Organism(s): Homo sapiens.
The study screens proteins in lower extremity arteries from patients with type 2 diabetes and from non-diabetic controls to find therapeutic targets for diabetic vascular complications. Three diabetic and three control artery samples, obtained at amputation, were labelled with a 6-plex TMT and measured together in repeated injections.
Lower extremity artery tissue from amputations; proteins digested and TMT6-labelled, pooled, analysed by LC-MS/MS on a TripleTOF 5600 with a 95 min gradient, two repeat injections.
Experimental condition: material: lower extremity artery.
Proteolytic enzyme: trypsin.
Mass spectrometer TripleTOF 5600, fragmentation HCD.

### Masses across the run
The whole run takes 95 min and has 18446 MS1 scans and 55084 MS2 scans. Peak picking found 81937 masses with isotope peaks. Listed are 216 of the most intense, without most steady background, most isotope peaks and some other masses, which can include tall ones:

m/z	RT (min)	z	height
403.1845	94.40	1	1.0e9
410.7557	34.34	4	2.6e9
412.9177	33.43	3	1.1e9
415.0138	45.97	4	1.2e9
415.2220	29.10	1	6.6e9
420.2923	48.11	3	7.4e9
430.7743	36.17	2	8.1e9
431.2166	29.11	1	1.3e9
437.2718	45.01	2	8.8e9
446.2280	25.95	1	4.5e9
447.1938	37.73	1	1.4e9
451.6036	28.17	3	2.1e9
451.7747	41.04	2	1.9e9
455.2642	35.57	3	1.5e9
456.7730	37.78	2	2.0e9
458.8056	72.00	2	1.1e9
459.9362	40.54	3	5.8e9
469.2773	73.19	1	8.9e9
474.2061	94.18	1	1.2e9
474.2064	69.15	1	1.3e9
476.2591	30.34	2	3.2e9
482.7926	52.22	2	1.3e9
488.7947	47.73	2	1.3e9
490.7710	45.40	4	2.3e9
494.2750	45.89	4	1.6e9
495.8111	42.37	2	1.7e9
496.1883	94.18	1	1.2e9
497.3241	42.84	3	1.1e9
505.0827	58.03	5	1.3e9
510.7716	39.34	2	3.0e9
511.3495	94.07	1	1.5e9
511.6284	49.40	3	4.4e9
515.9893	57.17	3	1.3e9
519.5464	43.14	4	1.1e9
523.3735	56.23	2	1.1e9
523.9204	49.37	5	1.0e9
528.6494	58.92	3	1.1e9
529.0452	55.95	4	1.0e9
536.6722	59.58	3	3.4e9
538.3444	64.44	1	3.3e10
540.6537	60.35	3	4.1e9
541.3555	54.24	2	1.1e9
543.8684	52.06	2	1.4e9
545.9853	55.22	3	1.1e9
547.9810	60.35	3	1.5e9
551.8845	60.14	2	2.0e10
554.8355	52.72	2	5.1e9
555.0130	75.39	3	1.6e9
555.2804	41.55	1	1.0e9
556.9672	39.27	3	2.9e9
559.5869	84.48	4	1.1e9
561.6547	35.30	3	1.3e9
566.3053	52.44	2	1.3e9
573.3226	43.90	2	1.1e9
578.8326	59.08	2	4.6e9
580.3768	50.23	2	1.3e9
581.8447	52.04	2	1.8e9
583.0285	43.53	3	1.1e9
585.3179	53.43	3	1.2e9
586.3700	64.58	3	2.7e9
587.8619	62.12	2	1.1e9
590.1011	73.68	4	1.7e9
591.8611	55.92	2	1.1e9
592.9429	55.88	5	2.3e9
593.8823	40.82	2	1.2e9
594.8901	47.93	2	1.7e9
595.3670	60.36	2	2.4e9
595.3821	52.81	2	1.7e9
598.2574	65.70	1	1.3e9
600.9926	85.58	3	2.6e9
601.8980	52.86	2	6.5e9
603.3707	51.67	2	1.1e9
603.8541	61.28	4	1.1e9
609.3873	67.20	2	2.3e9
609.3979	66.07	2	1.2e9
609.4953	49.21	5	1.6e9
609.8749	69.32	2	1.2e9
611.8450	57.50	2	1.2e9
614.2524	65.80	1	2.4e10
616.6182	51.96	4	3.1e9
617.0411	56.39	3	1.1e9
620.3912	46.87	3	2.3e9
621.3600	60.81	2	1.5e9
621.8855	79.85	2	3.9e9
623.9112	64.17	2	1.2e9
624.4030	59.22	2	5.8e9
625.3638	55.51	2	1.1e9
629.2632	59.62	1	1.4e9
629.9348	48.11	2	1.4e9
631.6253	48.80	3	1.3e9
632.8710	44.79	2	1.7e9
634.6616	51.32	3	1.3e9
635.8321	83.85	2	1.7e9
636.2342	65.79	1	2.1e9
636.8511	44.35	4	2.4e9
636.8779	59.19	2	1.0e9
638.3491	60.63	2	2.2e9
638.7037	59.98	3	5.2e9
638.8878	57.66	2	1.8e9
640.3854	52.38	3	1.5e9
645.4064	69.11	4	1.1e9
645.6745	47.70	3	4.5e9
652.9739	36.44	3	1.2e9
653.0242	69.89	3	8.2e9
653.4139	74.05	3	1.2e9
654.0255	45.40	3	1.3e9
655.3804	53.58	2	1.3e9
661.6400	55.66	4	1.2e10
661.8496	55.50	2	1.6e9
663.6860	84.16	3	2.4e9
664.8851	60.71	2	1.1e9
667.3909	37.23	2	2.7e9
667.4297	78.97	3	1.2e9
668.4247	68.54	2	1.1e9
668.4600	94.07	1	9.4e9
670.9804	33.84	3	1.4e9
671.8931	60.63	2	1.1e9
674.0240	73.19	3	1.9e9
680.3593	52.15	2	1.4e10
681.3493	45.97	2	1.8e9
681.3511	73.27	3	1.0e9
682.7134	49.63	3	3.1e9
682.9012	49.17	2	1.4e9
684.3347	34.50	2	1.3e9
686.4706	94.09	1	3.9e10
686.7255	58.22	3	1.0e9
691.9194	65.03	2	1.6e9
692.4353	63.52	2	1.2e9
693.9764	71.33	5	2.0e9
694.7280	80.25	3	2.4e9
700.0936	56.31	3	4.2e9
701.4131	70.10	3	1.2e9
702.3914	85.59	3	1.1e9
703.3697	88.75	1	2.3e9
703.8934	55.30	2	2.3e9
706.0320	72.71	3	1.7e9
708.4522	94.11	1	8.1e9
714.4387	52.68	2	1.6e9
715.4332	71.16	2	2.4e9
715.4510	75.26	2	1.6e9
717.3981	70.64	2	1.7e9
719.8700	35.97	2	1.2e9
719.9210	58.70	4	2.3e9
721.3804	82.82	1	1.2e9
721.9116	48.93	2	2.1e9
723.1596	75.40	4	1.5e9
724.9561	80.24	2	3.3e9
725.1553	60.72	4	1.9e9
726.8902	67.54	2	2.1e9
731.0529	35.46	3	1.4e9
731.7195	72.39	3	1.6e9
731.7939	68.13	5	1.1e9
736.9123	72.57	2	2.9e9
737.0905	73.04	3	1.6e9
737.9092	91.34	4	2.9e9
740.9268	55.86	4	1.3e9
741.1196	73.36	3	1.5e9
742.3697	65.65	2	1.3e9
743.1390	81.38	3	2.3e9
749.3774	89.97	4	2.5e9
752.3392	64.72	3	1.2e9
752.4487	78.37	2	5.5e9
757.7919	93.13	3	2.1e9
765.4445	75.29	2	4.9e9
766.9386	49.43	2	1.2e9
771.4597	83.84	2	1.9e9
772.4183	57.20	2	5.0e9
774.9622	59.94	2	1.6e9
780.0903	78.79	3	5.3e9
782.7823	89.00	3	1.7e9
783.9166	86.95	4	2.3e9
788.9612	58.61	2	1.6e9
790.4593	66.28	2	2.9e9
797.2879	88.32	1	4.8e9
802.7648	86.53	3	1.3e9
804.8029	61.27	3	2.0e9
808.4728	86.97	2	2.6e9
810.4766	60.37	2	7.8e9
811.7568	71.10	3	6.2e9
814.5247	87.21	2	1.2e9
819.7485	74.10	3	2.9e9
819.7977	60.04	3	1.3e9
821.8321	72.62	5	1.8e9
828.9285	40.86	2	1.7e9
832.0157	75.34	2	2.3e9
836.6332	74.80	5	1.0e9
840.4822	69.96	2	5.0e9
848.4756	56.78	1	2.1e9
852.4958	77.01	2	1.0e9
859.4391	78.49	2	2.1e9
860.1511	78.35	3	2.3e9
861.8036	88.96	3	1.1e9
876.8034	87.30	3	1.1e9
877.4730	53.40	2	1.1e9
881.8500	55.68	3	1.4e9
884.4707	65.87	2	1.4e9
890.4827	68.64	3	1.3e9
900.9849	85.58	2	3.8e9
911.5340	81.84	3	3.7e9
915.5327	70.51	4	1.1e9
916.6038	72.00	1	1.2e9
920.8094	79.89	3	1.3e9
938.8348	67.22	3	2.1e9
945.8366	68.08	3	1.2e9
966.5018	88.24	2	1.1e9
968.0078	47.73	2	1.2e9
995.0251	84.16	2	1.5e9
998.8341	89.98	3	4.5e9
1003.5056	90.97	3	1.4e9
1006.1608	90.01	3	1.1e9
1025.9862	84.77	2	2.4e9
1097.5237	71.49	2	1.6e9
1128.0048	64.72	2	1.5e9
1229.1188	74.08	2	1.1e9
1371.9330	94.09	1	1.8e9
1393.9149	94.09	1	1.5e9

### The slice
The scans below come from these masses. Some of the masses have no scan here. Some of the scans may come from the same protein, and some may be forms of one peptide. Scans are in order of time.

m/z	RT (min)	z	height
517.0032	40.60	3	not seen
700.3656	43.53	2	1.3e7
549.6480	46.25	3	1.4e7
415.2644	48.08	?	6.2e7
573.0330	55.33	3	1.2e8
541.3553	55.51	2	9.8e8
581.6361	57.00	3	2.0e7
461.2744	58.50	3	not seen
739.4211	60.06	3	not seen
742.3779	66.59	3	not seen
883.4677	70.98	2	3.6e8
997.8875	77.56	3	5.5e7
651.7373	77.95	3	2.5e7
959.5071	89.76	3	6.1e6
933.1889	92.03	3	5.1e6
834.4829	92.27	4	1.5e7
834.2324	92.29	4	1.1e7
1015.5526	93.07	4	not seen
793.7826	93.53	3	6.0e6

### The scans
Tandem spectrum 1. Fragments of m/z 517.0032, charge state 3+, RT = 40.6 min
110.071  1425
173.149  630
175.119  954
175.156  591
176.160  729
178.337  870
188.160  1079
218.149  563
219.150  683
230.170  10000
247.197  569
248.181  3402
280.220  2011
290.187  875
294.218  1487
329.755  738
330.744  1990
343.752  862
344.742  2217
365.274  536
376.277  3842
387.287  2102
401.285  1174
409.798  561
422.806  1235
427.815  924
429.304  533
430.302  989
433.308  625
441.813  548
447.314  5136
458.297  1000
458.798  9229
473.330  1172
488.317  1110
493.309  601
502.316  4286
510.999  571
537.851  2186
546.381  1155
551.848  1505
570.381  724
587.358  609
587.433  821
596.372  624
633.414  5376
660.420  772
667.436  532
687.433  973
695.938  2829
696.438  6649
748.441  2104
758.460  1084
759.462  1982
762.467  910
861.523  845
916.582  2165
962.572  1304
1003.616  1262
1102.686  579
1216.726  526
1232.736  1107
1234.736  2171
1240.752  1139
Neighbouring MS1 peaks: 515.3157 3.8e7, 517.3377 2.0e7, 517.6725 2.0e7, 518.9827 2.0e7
What it could be:
  [TMT6plex]-K[TMT6plex]TLDSVAK[TMT6plex]	0.99
Peak labels:
- y1, 376.28
- y2, 447.31
- y3, 546.38
- y4, 633.41
- y5, 748.44
- y6, 861.52
- y7, 962.57
- b1, 587.43
- b1^2+, 294.22
- b2^2+, 344.74
- b3^2+, 401.29
- b4, 916.58
- b4^2+, 458.80
- b5, 1003.62
- b5^2+, 502.32
- b6, 1102.69
- b6^2+, 551.85
- y2-H2O, 429.30
- b5-H2O^2+, 493.31
- p-H2O^3+, 511.00
- intact tag, 230.17

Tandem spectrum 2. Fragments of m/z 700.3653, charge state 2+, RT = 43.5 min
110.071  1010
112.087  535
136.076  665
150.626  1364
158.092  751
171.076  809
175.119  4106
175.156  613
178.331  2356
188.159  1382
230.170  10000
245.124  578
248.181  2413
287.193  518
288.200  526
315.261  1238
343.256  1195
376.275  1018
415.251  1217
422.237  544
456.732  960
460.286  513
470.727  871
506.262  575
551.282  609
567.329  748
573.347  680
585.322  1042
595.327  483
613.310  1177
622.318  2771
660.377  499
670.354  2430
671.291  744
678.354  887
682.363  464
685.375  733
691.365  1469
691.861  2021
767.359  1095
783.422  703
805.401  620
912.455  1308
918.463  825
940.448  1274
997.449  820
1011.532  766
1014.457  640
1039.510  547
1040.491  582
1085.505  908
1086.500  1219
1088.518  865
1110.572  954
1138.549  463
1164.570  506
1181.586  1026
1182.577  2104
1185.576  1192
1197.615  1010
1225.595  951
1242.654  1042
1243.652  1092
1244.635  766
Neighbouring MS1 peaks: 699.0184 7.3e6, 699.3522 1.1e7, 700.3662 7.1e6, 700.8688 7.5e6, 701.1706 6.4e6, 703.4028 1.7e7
What it could be:
  [TMT6plex]-ITESEEVVSR + a sodium ion in place of a proton (+21.982 Da) (site open)	0.90
Peak labels:
- y1, 175.12
- y4, 460.29
- y7, 805.40
- b1, 343.26
- b3, 595.33
- b4, 682.36
- b6, 940.45
- b7, 1039.51
- b9, 1225.60
- y1-NH3, 158.09
- y2-NH3, 245.12
- a1, 315.26
- a3, 567.33
- a9, 1197.62
- p-H2O^2+, 691.37
- p-NH3^2+, 691.86
- R-NH3 immonium, 112.09
- intact tag, 230.17

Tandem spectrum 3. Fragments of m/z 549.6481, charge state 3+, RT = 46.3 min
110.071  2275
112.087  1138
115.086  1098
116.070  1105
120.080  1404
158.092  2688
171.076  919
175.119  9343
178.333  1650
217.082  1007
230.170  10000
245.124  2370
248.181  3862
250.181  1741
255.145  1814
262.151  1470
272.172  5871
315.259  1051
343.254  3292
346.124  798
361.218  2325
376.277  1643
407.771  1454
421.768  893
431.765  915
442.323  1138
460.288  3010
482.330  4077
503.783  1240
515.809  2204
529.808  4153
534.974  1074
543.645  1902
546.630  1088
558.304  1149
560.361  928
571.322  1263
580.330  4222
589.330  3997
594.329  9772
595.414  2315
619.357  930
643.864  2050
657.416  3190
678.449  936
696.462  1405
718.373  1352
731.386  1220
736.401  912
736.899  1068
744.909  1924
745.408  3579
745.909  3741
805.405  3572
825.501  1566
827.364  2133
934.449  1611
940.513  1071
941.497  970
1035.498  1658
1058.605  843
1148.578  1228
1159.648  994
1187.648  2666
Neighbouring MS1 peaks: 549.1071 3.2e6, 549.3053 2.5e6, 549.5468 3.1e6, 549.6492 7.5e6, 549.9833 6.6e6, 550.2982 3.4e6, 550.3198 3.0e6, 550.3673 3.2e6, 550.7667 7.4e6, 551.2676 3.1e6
Compared with scan 2, this peptide measures about 247.21 Da heavier. The peaks in common include that scan's b1, y1, y4 and y7. Shifted by that mass: scan 2's b6 to 1187.65 (b8 here).
What it could be:
  [TMT6plex]-LRITESEEVVSR	0.99
Peak labels:
- y1, 175.12
- y2, 262.15
- y3, 361.22
- y4, 460.29
- y5, 589.33
- y6, 718.37
- y7, 805.41
- y8, 934.45
- y9, 1035.50
- y10, 1148.58
- b1, 343.25
- b2^2+, 250.18
- b5^2+, 421.77
- b7, 1058.61
- b7^2+, 529.81
- b8, 1187.65
- b8^2+, 594.33
- b9^2+, 643.86
- y1-NH3, 158.09
- y2-NH3, 245.12
- y5-H2O, 571.32
- b2-NH3, 482.33
- b3-NH3, 595.41
- b4-NH3, 696.46
- b5-NH3, 825.50
- a1, 315.26
- a8, 1159.65
- p-H2O^3+, 543.65
- internal-ES, 217.08
- internal-ESE, 346.12
- R-NH3 immonium, 112.09
- intact tag, 230.17

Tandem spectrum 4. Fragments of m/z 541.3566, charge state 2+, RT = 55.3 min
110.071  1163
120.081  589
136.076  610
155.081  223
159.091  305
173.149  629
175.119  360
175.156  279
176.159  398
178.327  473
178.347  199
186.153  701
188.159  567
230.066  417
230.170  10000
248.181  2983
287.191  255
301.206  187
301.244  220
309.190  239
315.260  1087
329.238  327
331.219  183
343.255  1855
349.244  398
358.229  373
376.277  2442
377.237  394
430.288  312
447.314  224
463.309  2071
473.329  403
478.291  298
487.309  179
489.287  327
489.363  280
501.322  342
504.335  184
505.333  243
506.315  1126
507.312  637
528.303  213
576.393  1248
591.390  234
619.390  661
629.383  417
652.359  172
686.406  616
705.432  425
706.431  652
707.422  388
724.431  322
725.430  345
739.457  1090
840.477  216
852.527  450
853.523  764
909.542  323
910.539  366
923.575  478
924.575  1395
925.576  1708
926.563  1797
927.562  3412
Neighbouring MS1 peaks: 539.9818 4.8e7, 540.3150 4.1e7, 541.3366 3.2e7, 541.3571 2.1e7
What it could be:
  [TMT6plex]-IPIPTRR	0.80
Peak labels:
- y1, 175.12
- y2, 331.22
- y6, 739.46
- b1, 343.26
- a1, 315.26
- intact tag, 230.17

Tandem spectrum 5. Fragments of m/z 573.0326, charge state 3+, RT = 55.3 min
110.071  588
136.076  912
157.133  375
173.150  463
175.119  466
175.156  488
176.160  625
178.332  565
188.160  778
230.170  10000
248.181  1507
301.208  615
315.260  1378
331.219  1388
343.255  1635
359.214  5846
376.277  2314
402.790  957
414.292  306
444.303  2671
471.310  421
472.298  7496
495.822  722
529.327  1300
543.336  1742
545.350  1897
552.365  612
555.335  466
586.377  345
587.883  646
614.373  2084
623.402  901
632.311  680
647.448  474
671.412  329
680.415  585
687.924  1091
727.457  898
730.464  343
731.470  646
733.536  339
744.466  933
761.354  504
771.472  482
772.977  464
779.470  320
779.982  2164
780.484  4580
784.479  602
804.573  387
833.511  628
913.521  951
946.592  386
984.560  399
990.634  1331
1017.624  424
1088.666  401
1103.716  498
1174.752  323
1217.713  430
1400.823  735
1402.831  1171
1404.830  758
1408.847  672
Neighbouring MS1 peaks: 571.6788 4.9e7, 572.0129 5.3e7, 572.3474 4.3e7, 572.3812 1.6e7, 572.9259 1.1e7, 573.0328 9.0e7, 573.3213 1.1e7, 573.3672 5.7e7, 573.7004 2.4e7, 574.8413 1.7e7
What it could be:
  [TMT6plex]-LEAALGEAK[TMT6plex]K[TMT6plex]	0.99
Peak labels:
- y1, 376.28
- y2, 733.54
- y3, 804.57
- y3^2+, 402.79
- y5, 990.63
- y5^2+, 495.82
- y6, 1103.72
- y6^2+, 552.37
- y7, 1174.75
- y7^2+, 587.88
- y8^2+, 623.40
- y9^2+, 687.92
- b1, 343.26
- b2, 472.30
- b3, 543.34
- b4, 614.37
- b5, 727.46
- b6, 784.48
- b7, 913.52
- b8, 984.56
- b9^2+, 671.41
- a1, 315.26
- a2, 444.30
- a4, 586.38
- intact tag, 230.17

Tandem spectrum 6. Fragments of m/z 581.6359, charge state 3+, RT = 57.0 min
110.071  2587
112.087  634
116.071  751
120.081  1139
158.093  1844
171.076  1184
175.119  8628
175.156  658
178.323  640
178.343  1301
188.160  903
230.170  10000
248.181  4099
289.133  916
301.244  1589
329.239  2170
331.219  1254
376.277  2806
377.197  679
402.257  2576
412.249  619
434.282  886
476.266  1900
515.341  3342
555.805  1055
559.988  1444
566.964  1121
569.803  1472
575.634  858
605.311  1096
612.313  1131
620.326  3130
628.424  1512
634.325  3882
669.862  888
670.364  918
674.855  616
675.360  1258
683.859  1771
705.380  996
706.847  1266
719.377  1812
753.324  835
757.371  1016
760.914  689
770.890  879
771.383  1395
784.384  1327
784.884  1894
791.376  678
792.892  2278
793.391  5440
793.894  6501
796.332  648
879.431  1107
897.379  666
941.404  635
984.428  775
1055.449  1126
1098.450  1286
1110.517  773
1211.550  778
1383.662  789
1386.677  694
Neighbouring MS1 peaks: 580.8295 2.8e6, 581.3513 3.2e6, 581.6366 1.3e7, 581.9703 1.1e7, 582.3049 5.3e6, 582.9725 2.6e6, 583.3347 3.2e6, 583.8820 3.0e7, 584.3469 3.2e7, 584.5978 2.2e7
What it could be:
  [TMT6plex]-TALINSTGEEVAMR and a sodium ion in place of a proton (+21.982 Da), position not fixed by the fragments	0.90
Peak labels:
- y1, 175.12
- y3, 377.20
- y4, 476.27
- y5, 605.31
- y13^2+, 706.85
- b1, 331.22
- b2, 402.26
- b3, 515.34
- b4, 628.42
- y1-NH3, 158.09
- y2-NH3, 289.13
- y7-NH3, 796.33
- y8-NH3, 897.38
- y10-NH3, 1098.45
- y11-NH3, 1211.55
- p-H2O^3+, 575.63
- R-NH3 immonium, 112.09
- intact tag, 230.17

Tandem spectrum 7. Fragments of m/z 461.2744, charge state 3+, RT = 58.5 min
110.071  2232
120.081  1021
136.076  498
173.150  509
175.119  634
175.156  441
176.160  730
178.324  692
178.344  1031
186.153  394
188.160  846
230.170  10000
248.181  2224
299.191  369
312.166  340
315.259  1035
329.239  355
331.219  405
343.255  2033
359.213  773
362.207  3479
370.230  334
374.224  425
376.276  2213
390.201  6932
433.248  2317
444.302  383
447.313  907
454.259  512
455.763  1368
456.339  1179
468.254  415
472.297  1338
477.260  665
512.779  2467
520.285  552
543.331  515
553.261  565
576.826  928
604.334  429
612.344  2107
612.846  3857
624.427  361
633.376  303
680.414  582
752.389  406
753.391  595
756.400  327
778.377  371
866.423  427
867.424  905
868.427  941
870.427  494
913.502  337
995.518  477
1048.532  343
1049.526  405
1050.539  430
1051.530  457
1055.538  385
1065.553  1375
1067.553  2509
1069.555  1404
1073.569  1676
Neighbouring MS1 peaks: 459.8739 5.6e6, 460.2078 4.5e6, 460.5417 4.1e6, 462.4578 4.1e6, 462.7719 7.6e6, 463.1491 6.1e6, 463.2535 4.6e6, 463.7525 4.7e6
What it could be:
  [TMT6plex]-LEAALGEAK[TMT6plex] + a sodium ion in place of a proton (+21.982 Da) (site open)	0.40
Peak labels:
- y1, 376.28
- y2, 447.31
- y7^2+, 455.76
- y8^2+, 520.29
- b1, 343.26
- b2, 472.30
- b3, 543.33
- a1, 315.26
- a2, 444.30
- intact tag, 230.17

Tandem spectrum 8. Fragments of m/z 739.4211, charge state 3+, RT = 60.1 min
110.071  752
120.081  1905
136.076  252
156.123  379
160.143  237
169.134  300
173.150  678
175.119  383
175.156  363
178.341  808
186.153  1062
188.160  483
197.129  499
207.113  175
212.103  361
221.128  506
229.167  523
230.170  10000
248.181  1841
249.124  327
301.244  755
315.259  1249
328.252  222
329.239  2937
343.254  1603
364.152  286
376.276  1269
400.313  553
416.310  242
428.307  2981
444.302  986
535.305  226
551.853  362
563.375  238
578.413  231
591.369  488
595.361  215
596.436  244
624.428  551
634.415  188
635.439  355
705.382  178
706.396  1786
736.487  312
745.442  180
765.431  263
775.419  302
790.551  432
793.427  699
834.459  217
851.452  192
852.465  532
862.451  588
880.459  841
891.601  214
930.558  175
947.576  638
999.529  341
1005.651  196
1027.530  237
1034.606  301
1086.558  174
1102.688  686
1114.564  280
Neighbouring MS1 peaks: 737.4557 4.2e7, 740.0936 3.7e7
What it could be:
  [TMT6plex]-LTFDSSFSPNTGK[TMT6plex]K[TMT6plex]	0.99
Peak labels:
- y1, 376.28
- y3, 790.55
- y4, 891.60
- y5, 1005.65
- y6, 1102.69
- y6^2+, 551.85
- y7^2+, 595.36
- b1, 343.25
- b2, 444.30
- b3, 591.37
- b4, 706.40
- b5, 793.43
- b6, 880.46
- b7, 1027.53
- b8, 1114.56
- b5-H2O, 775.42
- b6-H2O, 862.45
- a1, 315.26
- a2, 416.31
- a3, 563.38
- a5, 765.43
- a6, 852.47
- a7, 999.53
- a8, 1086.56
- internal-TFD, 364.15
- F immonium, 120.08
- intact tag, 230.17

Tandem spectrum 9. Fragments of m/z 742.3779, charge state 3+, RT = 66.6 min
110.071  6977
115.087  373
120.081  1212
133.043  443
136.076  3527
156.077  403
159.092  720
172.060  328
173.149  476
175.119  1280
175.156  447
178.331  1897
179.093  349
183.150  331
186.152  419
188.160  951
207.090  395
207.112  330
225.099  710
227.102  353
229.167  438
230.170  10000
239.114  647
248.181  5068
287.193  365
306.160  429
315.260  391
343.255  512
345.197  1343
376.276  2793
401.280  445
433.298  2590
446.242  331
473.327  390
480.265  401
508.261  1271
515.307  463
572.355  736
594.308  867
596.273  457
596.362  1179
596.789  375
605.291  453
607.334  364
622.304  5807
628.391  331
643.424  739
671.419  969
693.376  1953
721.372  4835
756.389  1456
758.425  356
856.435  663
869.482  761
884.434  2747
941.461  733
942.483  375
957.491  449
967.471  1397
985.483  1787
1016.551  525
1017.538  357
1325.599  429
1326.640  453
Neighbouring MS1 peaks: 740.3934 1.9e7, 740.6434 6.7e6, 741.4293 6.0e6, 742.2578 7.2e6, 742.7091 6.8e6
What it could be:
  [TMT6plex]-DYNVYTHSFLC[Carbamidomethyl]YGK[TMT6plex]	0.99
Peak labels:
- y1, 376.28
- y2, 433.30
- y3, 596.36
- y4, 756.39
- y5, 869.48
- y6, 1016.55
- b1, 345.20
- b2, 508.26
- b3, 622.30
- b4, 721.37
- b5, 884.43
- b6, 985.48
- b8^2+, 605.29
- b6-H2O, 967.47
- a2, 480.27
- a3, 594.31
- a4, 693.38
- a6, 957.49
- internal-HS-H2O, 207.09
- internal-HS, 225.10
- internal-TH, 239.11
- H immonium, 110.07
- F immonium, 120.08
- C(cam) immonium, 133.04
- Y immonium, 136.08
- intact tag, 230.17

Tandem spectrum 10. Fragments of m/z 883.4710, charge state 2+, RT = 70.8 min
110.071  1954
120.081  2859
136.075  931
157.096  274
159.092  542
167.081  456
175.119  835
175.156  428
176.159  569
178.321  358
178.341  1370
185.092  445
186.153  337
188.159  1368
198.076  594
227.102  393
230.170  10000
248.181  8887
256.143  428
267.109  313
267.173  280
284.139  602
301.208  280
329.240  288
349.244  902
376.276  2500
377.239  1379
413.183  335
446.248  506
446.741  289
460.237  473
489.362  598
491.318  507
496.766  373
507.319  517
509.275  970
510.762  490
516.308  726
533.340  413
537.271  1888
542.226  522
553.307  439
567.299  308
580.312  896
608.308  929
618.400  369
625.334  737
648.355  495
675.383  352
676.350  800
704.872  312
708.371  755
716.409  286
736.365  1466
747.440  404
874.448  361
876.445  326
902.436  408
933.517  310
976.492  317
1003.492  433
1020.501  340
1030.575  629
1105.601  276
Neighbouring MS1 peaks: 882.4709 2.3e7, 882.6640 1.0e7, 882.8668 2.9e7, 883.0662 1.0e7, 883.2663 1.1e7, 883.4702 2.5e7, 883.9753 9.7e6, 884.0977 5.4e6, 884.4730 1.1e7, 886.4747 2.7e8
What it could be:
  [TMT6plex]-FC[Carbamidomethyl]AQPWEEIK[TMT6plex]	0.99
Peak labels:
- y1, 376.28
- y2, 489.36
- y3, 618.40
- y4, 747.44
- y5, 933.52
- y6, 1030.58
- b1, 377.24
- b2, 537.27
- b3, 608.31
- b4, 736.37
- a1, 349.24
- a2, 509.28
- a3, 580.31
- a4, 708.37
- internal-PWE, 413.18
- internal-PWEE, 542.23
- F immonium, 120.08
- W immonium, 159.09
- intact tag, 230.17

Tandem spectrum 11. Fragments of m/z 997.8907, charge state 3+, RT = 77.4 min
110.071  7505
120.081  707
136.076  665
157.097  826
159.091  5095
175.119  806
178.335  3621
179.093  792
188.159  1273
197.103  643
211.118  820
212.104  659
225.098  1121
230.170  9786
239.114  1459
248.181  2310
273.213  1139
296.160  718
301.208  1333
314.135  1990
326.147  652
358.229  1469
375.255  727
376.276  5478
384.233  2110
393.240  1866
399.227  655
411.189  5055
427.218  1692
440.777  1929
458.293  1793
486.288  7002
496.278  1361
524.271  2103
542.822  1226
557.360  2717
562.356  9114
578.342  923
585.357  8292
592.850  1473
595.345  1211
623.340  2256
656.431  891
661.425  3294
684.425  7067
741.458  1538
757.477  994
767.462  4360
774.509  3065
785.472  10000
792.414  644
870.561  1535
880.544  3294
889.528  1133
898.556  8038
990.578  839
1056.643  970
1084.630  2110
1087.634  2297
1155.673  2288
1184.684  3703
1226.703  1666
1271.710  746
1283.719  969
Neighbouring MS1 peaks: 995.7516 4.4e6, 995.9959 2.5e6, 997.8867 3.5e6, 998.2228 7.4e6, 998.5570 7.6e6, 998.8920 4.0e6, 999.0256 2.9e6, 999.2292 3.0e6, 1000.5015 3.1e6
What it could be:
  [TMT6plex]-AGQVVTIWAAGAGATHSPPTDLVWK[TMT6plex]	0.99
Peak labels:
- y1, 376.28
- y2, 562.36
- y3, 661.43
- y4, 774.51
- y5, 889.53
- y6, 990.58
- y7, 1087.63
- y8, 1184.68
- y8^2+, 592.85
- y9, 1271.71
- b1, 301.21
- b2, 358.23
- b3, 486.29
- b4, 585.36
- b5, 684.43
- b6, 785.47
- b7, 898.56
- b8, 1084.63
- b9, 1155.67
- b10, 1226.70
- y4-NH3, 757.48
- b6-H2O, 767.46
- b7-H2O, 880.54
- a1, 273.21
- a3, 458.29
- a4, 557.36
- a5, 656.43
- a7, 870.56
- a8, 1056.64
- internal-HS-CO, 197.10
- internal-TH-CO, 211.12
- internal-HS, 225.10
- internal-TH, 239.11
- internal-PPT, 296.16
- internal-PTD, 314.14
- internal-THS, 326.15
- internal-PPTD, 411.19
- internal-PTDL, 427.22
- internal-PPTDL, 524.27
- internal-PPTDLV, 623.34
- H immonium, 110.07
- W immonium, 159.09
- intact tag, 230.17

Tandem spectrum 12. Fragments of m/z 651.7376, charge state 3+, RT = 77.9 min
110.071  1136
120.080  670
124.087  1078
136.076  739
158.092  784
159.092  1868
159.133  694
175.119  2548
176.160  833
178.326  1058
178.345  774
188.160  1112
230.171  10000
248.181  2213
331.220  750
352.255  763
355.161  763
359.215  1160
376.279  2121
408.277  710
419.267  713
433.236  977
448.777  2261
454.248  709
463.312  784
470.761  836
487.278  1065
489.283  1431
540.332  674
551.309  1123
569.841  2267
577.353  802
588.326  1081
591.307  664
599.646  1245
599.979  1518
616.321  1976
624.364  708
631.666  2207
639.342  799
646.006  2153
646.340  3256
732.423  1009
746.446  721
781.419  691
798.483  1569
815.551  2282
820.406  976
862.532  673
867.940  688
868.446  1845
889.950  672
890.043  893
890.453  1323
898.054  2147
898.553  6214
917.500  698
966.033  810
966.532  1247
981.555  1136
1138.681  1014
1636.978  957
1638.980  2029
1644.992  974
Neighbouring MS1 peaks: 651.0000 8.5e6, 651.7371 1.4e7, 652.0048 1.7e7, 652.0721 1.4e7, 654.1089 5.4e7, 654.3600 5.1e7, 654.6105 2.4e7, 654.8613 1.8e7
What it could be:
  [TMT6plex]-LK[TMT6plex]DLEALLNSK[TMT6plex] with a sodium ion in place of a proton (+21.982 Da) (unlocalised)	0.40
Peak labels:
- y1, 376.28
- y2, 463.31
- y3, 577.35
- y8, 1138.68
- y8^2+, 569.84
- b3, 815.55
- b3^2+, 408.28
- b5^2+, 540.33
- intact tag, 230.17

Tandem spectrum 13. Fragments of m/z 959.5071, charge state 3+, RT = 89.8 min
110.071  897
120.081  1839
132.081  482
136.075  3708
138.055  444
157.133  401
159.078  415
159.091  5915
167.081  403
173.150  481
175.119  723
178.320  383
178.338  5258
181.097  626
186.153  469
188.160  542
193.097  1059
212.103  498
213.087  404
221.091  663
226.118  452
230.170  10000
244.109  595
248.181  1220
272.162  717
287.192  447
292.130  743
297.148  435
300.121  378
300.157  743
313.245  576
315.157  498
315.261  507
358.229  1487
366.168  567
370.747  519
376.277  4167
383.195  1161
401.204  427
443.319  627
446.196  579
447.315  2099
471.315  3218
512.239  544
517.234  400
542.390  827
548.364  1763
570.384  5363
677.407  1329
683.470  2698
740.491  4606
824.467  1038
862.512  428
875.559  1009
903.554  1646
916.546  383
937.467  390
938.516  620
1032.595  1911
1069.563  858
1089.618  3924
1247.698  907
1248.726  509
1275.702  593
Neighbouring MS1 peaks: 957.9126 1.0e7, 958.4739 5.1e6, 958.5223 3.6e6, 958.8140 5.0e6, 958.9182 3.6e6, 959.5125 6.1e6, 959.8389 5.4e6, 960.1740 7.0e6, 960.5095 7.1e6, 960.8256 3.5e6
What it could be:
  [TMT6plex]-GALVLGYEGWLAGYQMNFETAK[TMT6plex]	0.99
Peak labels:
- y1, 376.28
- y2, 447.32
- y3, 548.36
- y4, 677.41
- y5, 824.47
- y6, 938.52
- y7, 1069.56
- b1, 287.19
- b2, 358.23
- b3, 471.32
- b4, 570.38
- b5, 683.47
- b6, 740.49
- b7, 903.55
- b8, 1032.60
- b9, 1089.62
- b10, 1275.70
- a3, 443.32
- a4, 542.39
- a7, 875.56
- a10, 1247.70
- internal-GY-CO, 193.10
- internal-GY, 221.09
- internal-GW, 244.11
- internal-YQ, 292.13
- F immonium, 120.08
- Y immonium, 136.08
- W immonium, 159.09
- intact tag, 230.17

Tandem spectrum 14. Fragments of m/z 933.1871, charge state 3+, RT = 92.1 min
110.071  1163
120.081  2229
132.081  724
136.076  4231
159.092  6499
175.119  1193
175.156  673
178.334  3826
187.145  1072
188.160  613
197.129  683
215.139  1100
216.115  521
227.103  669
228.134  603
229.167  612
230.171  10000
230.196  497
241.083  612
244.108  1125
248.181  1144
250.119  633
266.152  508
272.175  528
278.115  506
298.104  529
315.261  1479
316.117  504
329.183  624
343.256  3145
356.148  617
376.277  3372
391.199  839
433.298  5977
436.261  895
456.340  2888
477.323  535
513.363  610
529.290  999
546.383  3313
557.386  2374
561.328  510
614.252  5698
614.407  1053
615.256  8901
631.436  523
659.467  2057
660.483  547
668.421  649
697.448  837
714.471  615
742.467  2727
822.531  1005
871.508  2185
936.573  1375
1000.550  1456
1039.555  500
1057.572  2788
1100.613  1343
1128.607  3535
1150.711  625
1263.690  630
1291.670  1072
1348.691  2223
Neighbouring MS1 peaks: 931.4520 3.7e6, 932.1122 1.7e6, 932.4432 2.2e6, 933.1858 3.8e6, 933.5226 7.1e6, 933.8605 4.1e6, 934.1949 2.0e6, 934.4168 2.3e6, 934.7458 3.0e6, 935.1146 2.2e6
What it could be:
  [TMT6plex]-IITGQEEGAYGWITINYLLGK[TMT6plex]	0.99
Peak labels:
- y1, 376.28
- y2, 433.30
- y3, 546.38
- y4, 659.47
- y5, 822.53
- y6, 936.57
- y8, 1150.71
- b1, 343.26
- b2, 456.34
- b3, 557.39
- b4, 614.41
- b5, 742.47
- b6, 871.51
- b7, 1000.55
- b8, 1057.57
- b9, 1128.61
- b10, 1291.67
- b11, 1348.69
- b8-H2O, 1039.56
- a1, 315.26
- a5, 714.47
- a9, 1100.61
- internal-IT-CO, 187.15
- internal-IT-H2O, 197.13
- internal-IT, 215.14
- internal-GW-CO, 216.12
- internal-IN, 228.13
- internal-GW, 244.11
- internal-NY-CO, 250.12
- internal-NY, 278.12
- internal-EEG-H2O, 298.10
- internal-EEG, 316.12
- internal-TIN, 329.18
- internal-INY, 391.20
- Y immonium, 136.08
- W immonium, 159.09
- intact tag, 230.17

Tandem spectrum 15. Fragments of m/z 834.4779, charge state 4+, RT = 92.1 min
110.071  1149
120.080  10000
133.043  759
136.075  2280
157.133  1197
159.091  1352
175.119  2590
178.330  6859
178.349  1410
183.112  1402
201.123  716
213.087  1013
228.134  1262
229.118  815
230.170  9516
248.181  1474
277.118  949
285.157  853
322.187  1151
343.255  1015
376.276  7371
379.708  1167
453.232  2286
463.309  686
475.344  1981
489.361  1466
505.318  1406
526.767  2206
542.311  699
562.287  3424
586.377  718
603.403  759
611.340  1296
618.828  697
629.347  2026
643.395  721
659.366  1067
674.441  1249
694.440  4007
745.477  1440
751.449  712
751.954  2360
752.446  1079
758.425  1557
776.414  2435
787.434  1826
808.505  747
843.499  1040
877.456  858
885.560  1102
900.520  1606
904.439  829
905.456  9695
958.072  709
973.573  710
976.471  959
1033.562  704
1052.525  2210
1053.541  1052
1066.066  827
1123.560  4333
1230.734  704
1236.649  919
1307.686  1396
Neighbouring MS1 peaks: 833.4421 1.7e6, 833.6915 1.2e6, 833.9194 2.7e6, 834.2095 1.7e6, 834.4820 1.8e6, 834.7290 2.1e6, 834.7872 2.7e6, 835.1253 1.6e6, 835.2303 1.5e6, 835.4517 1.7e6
What it could be:
  [TMT6plex]-GPGTSFEFALAIVEALN[Deamidated]GK[TMT6plex]EVAAQVK[TMT6plex]	0.98
Peak labels:
- y1, 376.28
- y2, 475.34
- y3, 603.40
- y4, 674.44
- y5, 745.48
- y9^2+, 694.44
- y10^2+, 751.95
- y14^2+, 958.07
- b4, 542.31
- b5, 629.35
- b6, 776.41
- b7, 905.46
- b8, 1052.53
- b9, 1123.56
- b10, 1236.65
- b11, 1307.69
- y3-NH3, 586.38
- b5-H2O, 611.34
- internal-VE-CO, 201.12
- internal-QV, 228.13
- internal-VE, 229.12
- internal-FE, 277.12
- internal-LN[Deamidated]GK[TMT6plex], 643.40
- F immonium, 120.08
- intact tag, 230.17

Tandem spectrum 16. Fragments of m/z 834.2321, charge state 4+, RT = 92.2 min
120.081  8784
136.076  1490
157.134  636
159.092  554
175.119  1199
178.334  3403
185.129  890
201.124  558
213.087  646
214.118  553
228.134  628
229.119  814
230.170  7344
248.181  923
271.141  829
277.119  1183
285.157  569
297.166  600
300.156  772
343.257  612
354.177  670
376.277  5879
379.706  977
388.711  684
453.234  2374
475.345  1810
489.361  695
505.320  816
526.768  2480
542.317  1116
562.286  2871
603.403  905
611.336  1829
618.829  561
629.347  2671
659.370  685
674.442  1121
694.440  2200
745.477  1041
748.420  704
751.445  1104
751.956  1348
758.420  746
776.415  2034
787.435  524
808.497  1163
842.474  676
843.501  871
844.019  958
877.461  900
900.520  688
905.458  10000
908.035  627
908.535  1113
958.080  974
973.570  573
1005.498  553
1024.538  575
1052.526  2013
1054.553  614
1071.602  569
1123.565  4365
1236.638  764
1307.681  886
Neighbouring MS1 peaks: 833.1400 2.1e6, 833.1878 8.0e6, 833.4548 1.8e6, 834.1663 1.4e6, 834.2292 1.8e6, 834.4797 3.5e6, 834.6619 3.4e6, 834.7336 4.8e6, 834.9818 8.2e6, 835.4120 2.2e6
Compared with scan 15, the neutral mass is about 0.98 Da lighter. The peaks in common include scan 15's b10, b11, y1, y2, y3, y4, y5 and y9^2+.
What it could be:
  [TMT6plex]-GPGTSFEFALAIVEALNGK[TMT6plex]EVAAQVK[TMT6plex]	0.99
Peak labels:
- y1, 376.28
- y2, 475.35
- y3, 603.40
- y4, 674.44
- y5, 745.48
- y9^2+, 694.44
- y13^2+, 908.04
- b4, 542.32
- b5, 629.35
- b6, 776.42
- b7, 905.46
- b8, 1052.53
- b9, 1123.57
- b10, 1236.64
- b11, 1307.68
- b5-H2O, 611.34
- a6, 748.42
- a7, 877.46
- a8, 1024.54
- internal-AL-CO, 157.13
- internal-AL, 185.13
- internal-VE-CO, 201.12
- internal-LN, 228.13
- internal-VE, 229.12
- internal-AAQ, 271.14
- internal-FE, 277.12
- internal-LNG, 285.16
- internal-VEA, 300.16
- F immonium, 120.08
- intact tag, 230.17
- y13^2+ 13C, 908.54

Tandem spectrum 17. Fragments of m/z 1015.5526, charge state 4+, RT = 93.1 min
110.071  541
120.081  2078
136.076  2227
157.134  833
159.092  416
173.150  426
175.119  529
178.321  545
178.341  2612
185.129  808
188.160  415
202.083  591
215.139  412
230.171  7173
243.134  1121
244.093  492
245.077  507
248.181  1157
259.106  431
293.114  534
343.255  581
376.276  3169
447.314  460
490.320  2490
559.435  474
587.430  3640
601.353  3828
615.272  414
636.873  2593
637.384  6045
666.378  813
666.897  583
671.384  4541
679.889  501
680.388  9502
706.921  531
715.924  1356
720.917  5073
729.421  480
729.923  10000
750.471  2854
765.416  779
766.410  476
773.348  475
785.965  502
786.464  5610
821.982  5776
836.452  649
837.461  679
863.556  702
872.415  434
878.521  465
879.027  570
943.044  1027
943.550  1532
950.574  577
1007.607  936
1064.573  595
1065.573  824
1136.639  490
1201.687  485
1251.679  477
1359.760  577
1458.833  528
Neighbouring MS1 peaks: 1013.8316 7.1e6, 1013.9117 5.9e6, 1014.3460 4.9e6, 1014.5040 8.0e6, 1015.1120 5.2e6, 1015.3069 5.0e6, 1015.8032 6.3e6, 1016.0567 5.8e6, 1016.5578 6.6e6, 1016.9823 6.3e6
What it could be:
  [TMT6plex]-K[TMT6plex]PPTFGDASVIALELLNSGYEFDEGSIIFNK[TMT6plex]	0.99
Peak labels:
- y1, 376.28
- y2, 490.32
- y3, 637.38
- y4, 750.47
- y5, 863.56
- y7, 1007.61
- y8, 1136.64
- y9, 1251.68
- b1, 587.43
- b7, 1201.69
- b7^2+, 601.35
- b8^2+, 636.87
- b9, 1359.76
- b9^2+, 680.39
- b10, 1458.83
- b10^2+, 729.92
- b11^2+, 786.46
- b12^2+, 821.98
- b13^2+, 878.52
- b14^2+, 943.04
- b9-H2O^2+, 671.38
- b10-H2O^2+, 720.92
- a1, 559.44
- internal-IA-CO, 157.13
- internal-IA, 185.13
- internal-NS, 202.08
- internal-LE-CO, 215.14
- internal-LE, 243.13
- internal-GDA, 244.09
- internal-DE, 245.08
- internal-NSG, 259.11
- internal-YE, 293.11
- F immonium, 120.08
- Y immonium, 136.08
- intact tag, 230.17
- b13^2+ 13C, 879.03
- b14^2+ 13C, 943.55

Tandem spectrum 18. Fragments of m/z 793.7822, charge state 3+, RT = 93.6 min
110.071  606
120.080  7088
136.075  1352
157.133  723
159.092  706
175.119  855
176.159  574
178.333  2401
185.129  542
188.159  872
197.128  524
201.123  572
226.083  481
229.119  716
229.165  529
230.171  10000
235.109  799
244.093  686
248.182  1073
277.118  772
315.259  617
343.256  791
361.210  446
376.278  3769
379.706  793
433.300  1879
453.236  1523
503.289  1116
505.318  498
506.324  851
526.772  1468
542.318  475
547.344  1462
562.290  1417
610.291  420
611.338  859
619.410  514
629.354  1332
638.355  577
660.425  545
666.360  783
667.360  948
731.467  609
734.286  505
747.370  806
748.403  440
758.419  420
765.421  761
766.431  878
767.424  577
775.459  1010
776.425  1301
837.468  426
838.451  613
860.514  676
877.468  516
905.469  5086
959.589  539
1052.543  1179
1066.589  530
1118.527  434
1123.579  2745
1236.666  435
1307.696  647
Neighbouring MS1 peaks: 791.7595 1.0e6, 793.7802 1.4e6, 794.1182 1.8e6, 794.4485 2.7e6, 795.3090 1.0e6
Relative to scan 16, this peptide measures about 954.57 Da lighter. Shared peaks include scan 16's b4, b5, b6, b7, b8, b9, b11 and y1.
What it could be:
  [TMT6plex]-GPGTSFEFALAIVEALNGK[TMT6plex]	0.99
Peak labels:
- y1, 376.28
- y2, 433.30
- y3, 547.34
- y4, 660.43
- y5, 731.47
- y6, 860.51
- y7, 959.59
- b4, 542.32
- b5, 629.35
- b6, 776.43
- b7, 905.47
- b8, 1052.54
- b9, 1123.58
- b10, 1236.67
- b11, 1307.70
- b5-H2O, 611.34
- b6-H2O, 758.42
- a7, 877.47
- internal-AL, 185.13
- internal-VE, 229.12
- internal-SF, 235.11
- F immonium, 120.08
- intact tag, 230.17

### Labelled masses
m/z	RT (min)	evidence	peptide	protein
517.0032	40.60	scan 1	[TMT6plex]-K[TMT6plex]TLDSVAK[TMT6plex]	LMNA
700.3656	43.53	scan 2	[TMT6plex]-ITESEEVVSR, carrying a sodium ion in place of a proton (+21.982 Da) at an undetermined site	LMNA
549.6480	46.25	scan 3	[TMT6plex]-LRITESEEVVSR	LMNA
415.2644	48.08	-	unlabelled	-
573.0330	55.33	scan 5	[TMT6plex]-LEAALGEAK[TMT6plex]K[TMT6plex]	LMNA
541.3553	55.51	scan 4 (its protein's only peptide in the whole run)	[TMT6plex]-IPIPTRR (uncertain)	PLD1, if the peptide is right (rests on one peptide)
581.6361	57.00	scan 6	[TMT6plex]-TALINSTGEEVAMR and a sodium ion in place of a proton (+21.982 Da), position not fixed by the fragments	LMNA
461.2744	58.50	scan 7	[TMT6plex]-LEAALGEAK[TMT6plex], carrying a sodium ion in place of a proton (+21.982 Da) at an undetermined site (only a guess)	LMNA, if the peptide is right
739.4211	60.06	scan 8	[TMT6plex]-LTFDSSFSPNTGK[TMT6plex]K[TMT6plex]	VDAC1
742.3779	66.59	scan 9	[TMT6plex]-DYNVYTHSFLC[Carbamidomethyl]YGK[TMT6plex]	ENTPD1
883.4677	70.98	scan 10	[TMT6plex]-FC[Carbamidomethyl]AQPWEEIK[TMT6plex]	ENTPD1
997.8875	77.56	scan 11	[TMT6plex]-AGQVVTIWAAGAGATHSPPTDLVWK[TMT6plex]	LMNA
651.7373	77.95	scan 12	[TMT6plex]-LK[TMT6plex]DLEALLNSK[TMT6plex] and a sodium ion in place of a proton (+21.982 Da), position not fixed by the fragments (only a guess)	LMNA, if the peptide is right
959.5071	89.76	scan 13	[TMT6plex]-GALVLGYEGWLAGYQMNFETAK[TMT6plex]	VDAC1
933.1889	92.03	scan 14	[TMT6plex]-IITGQEEGAYGWITINYLLGK[TMT6plex]	ENTPD1
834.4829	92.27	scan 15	[TMT6plex]-GPGTSFEFALAIVEALN[Deamidated]GK[TMT6plex]EVAAQVK[TMT6plex]	PARK7
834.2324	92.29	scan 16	[TMT6plex]-GPGTSFEFALAIVEALNGK[TMT6plex]EVAAQVK[TMT6plex]	PARK7
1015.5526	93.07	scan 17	[TMT6plex]-K[TMT6plex]PPTFGDASVIALELLNSGYEFDEGSIIFNK[TMT6plex]	ATP5F1C
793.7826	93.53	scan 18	[TMT6plex]-GPGTSFEFALAIVEALNGK[TMT6plex]	PARK7

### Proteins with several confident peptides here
- Scans 1, 2, 3, 5, 6 and 11: 6 peptides of Prelamin-A/C (LMNA, P02545). These scans cover residues 61-72, 90-97, 172-181, 491-515 and 528-541 of its 664 residues. Scans 7 and 12 may belong here too.
- Scans 8 and 13: 2 peptides of Non-selective voltage-gated ion channel VDAC1 (VDAC1, P21796). These scans cover residues 97-110 and 140-161 of its 283 residues.
- Scans 9, 10 and 14: 3 peptides of Ectonucleoside triphosphate diphosphohydrolase 1 (ENTPD1, P49961). These scans cover residues 168-188, 245-258 and 389-398 of its 510 residues.
- Scans 15, 16 and 18: 2 peptides of Parkinson disease protein 7 (PARK7, Q99497). These scans cover residues 157-182 of its 189 residues.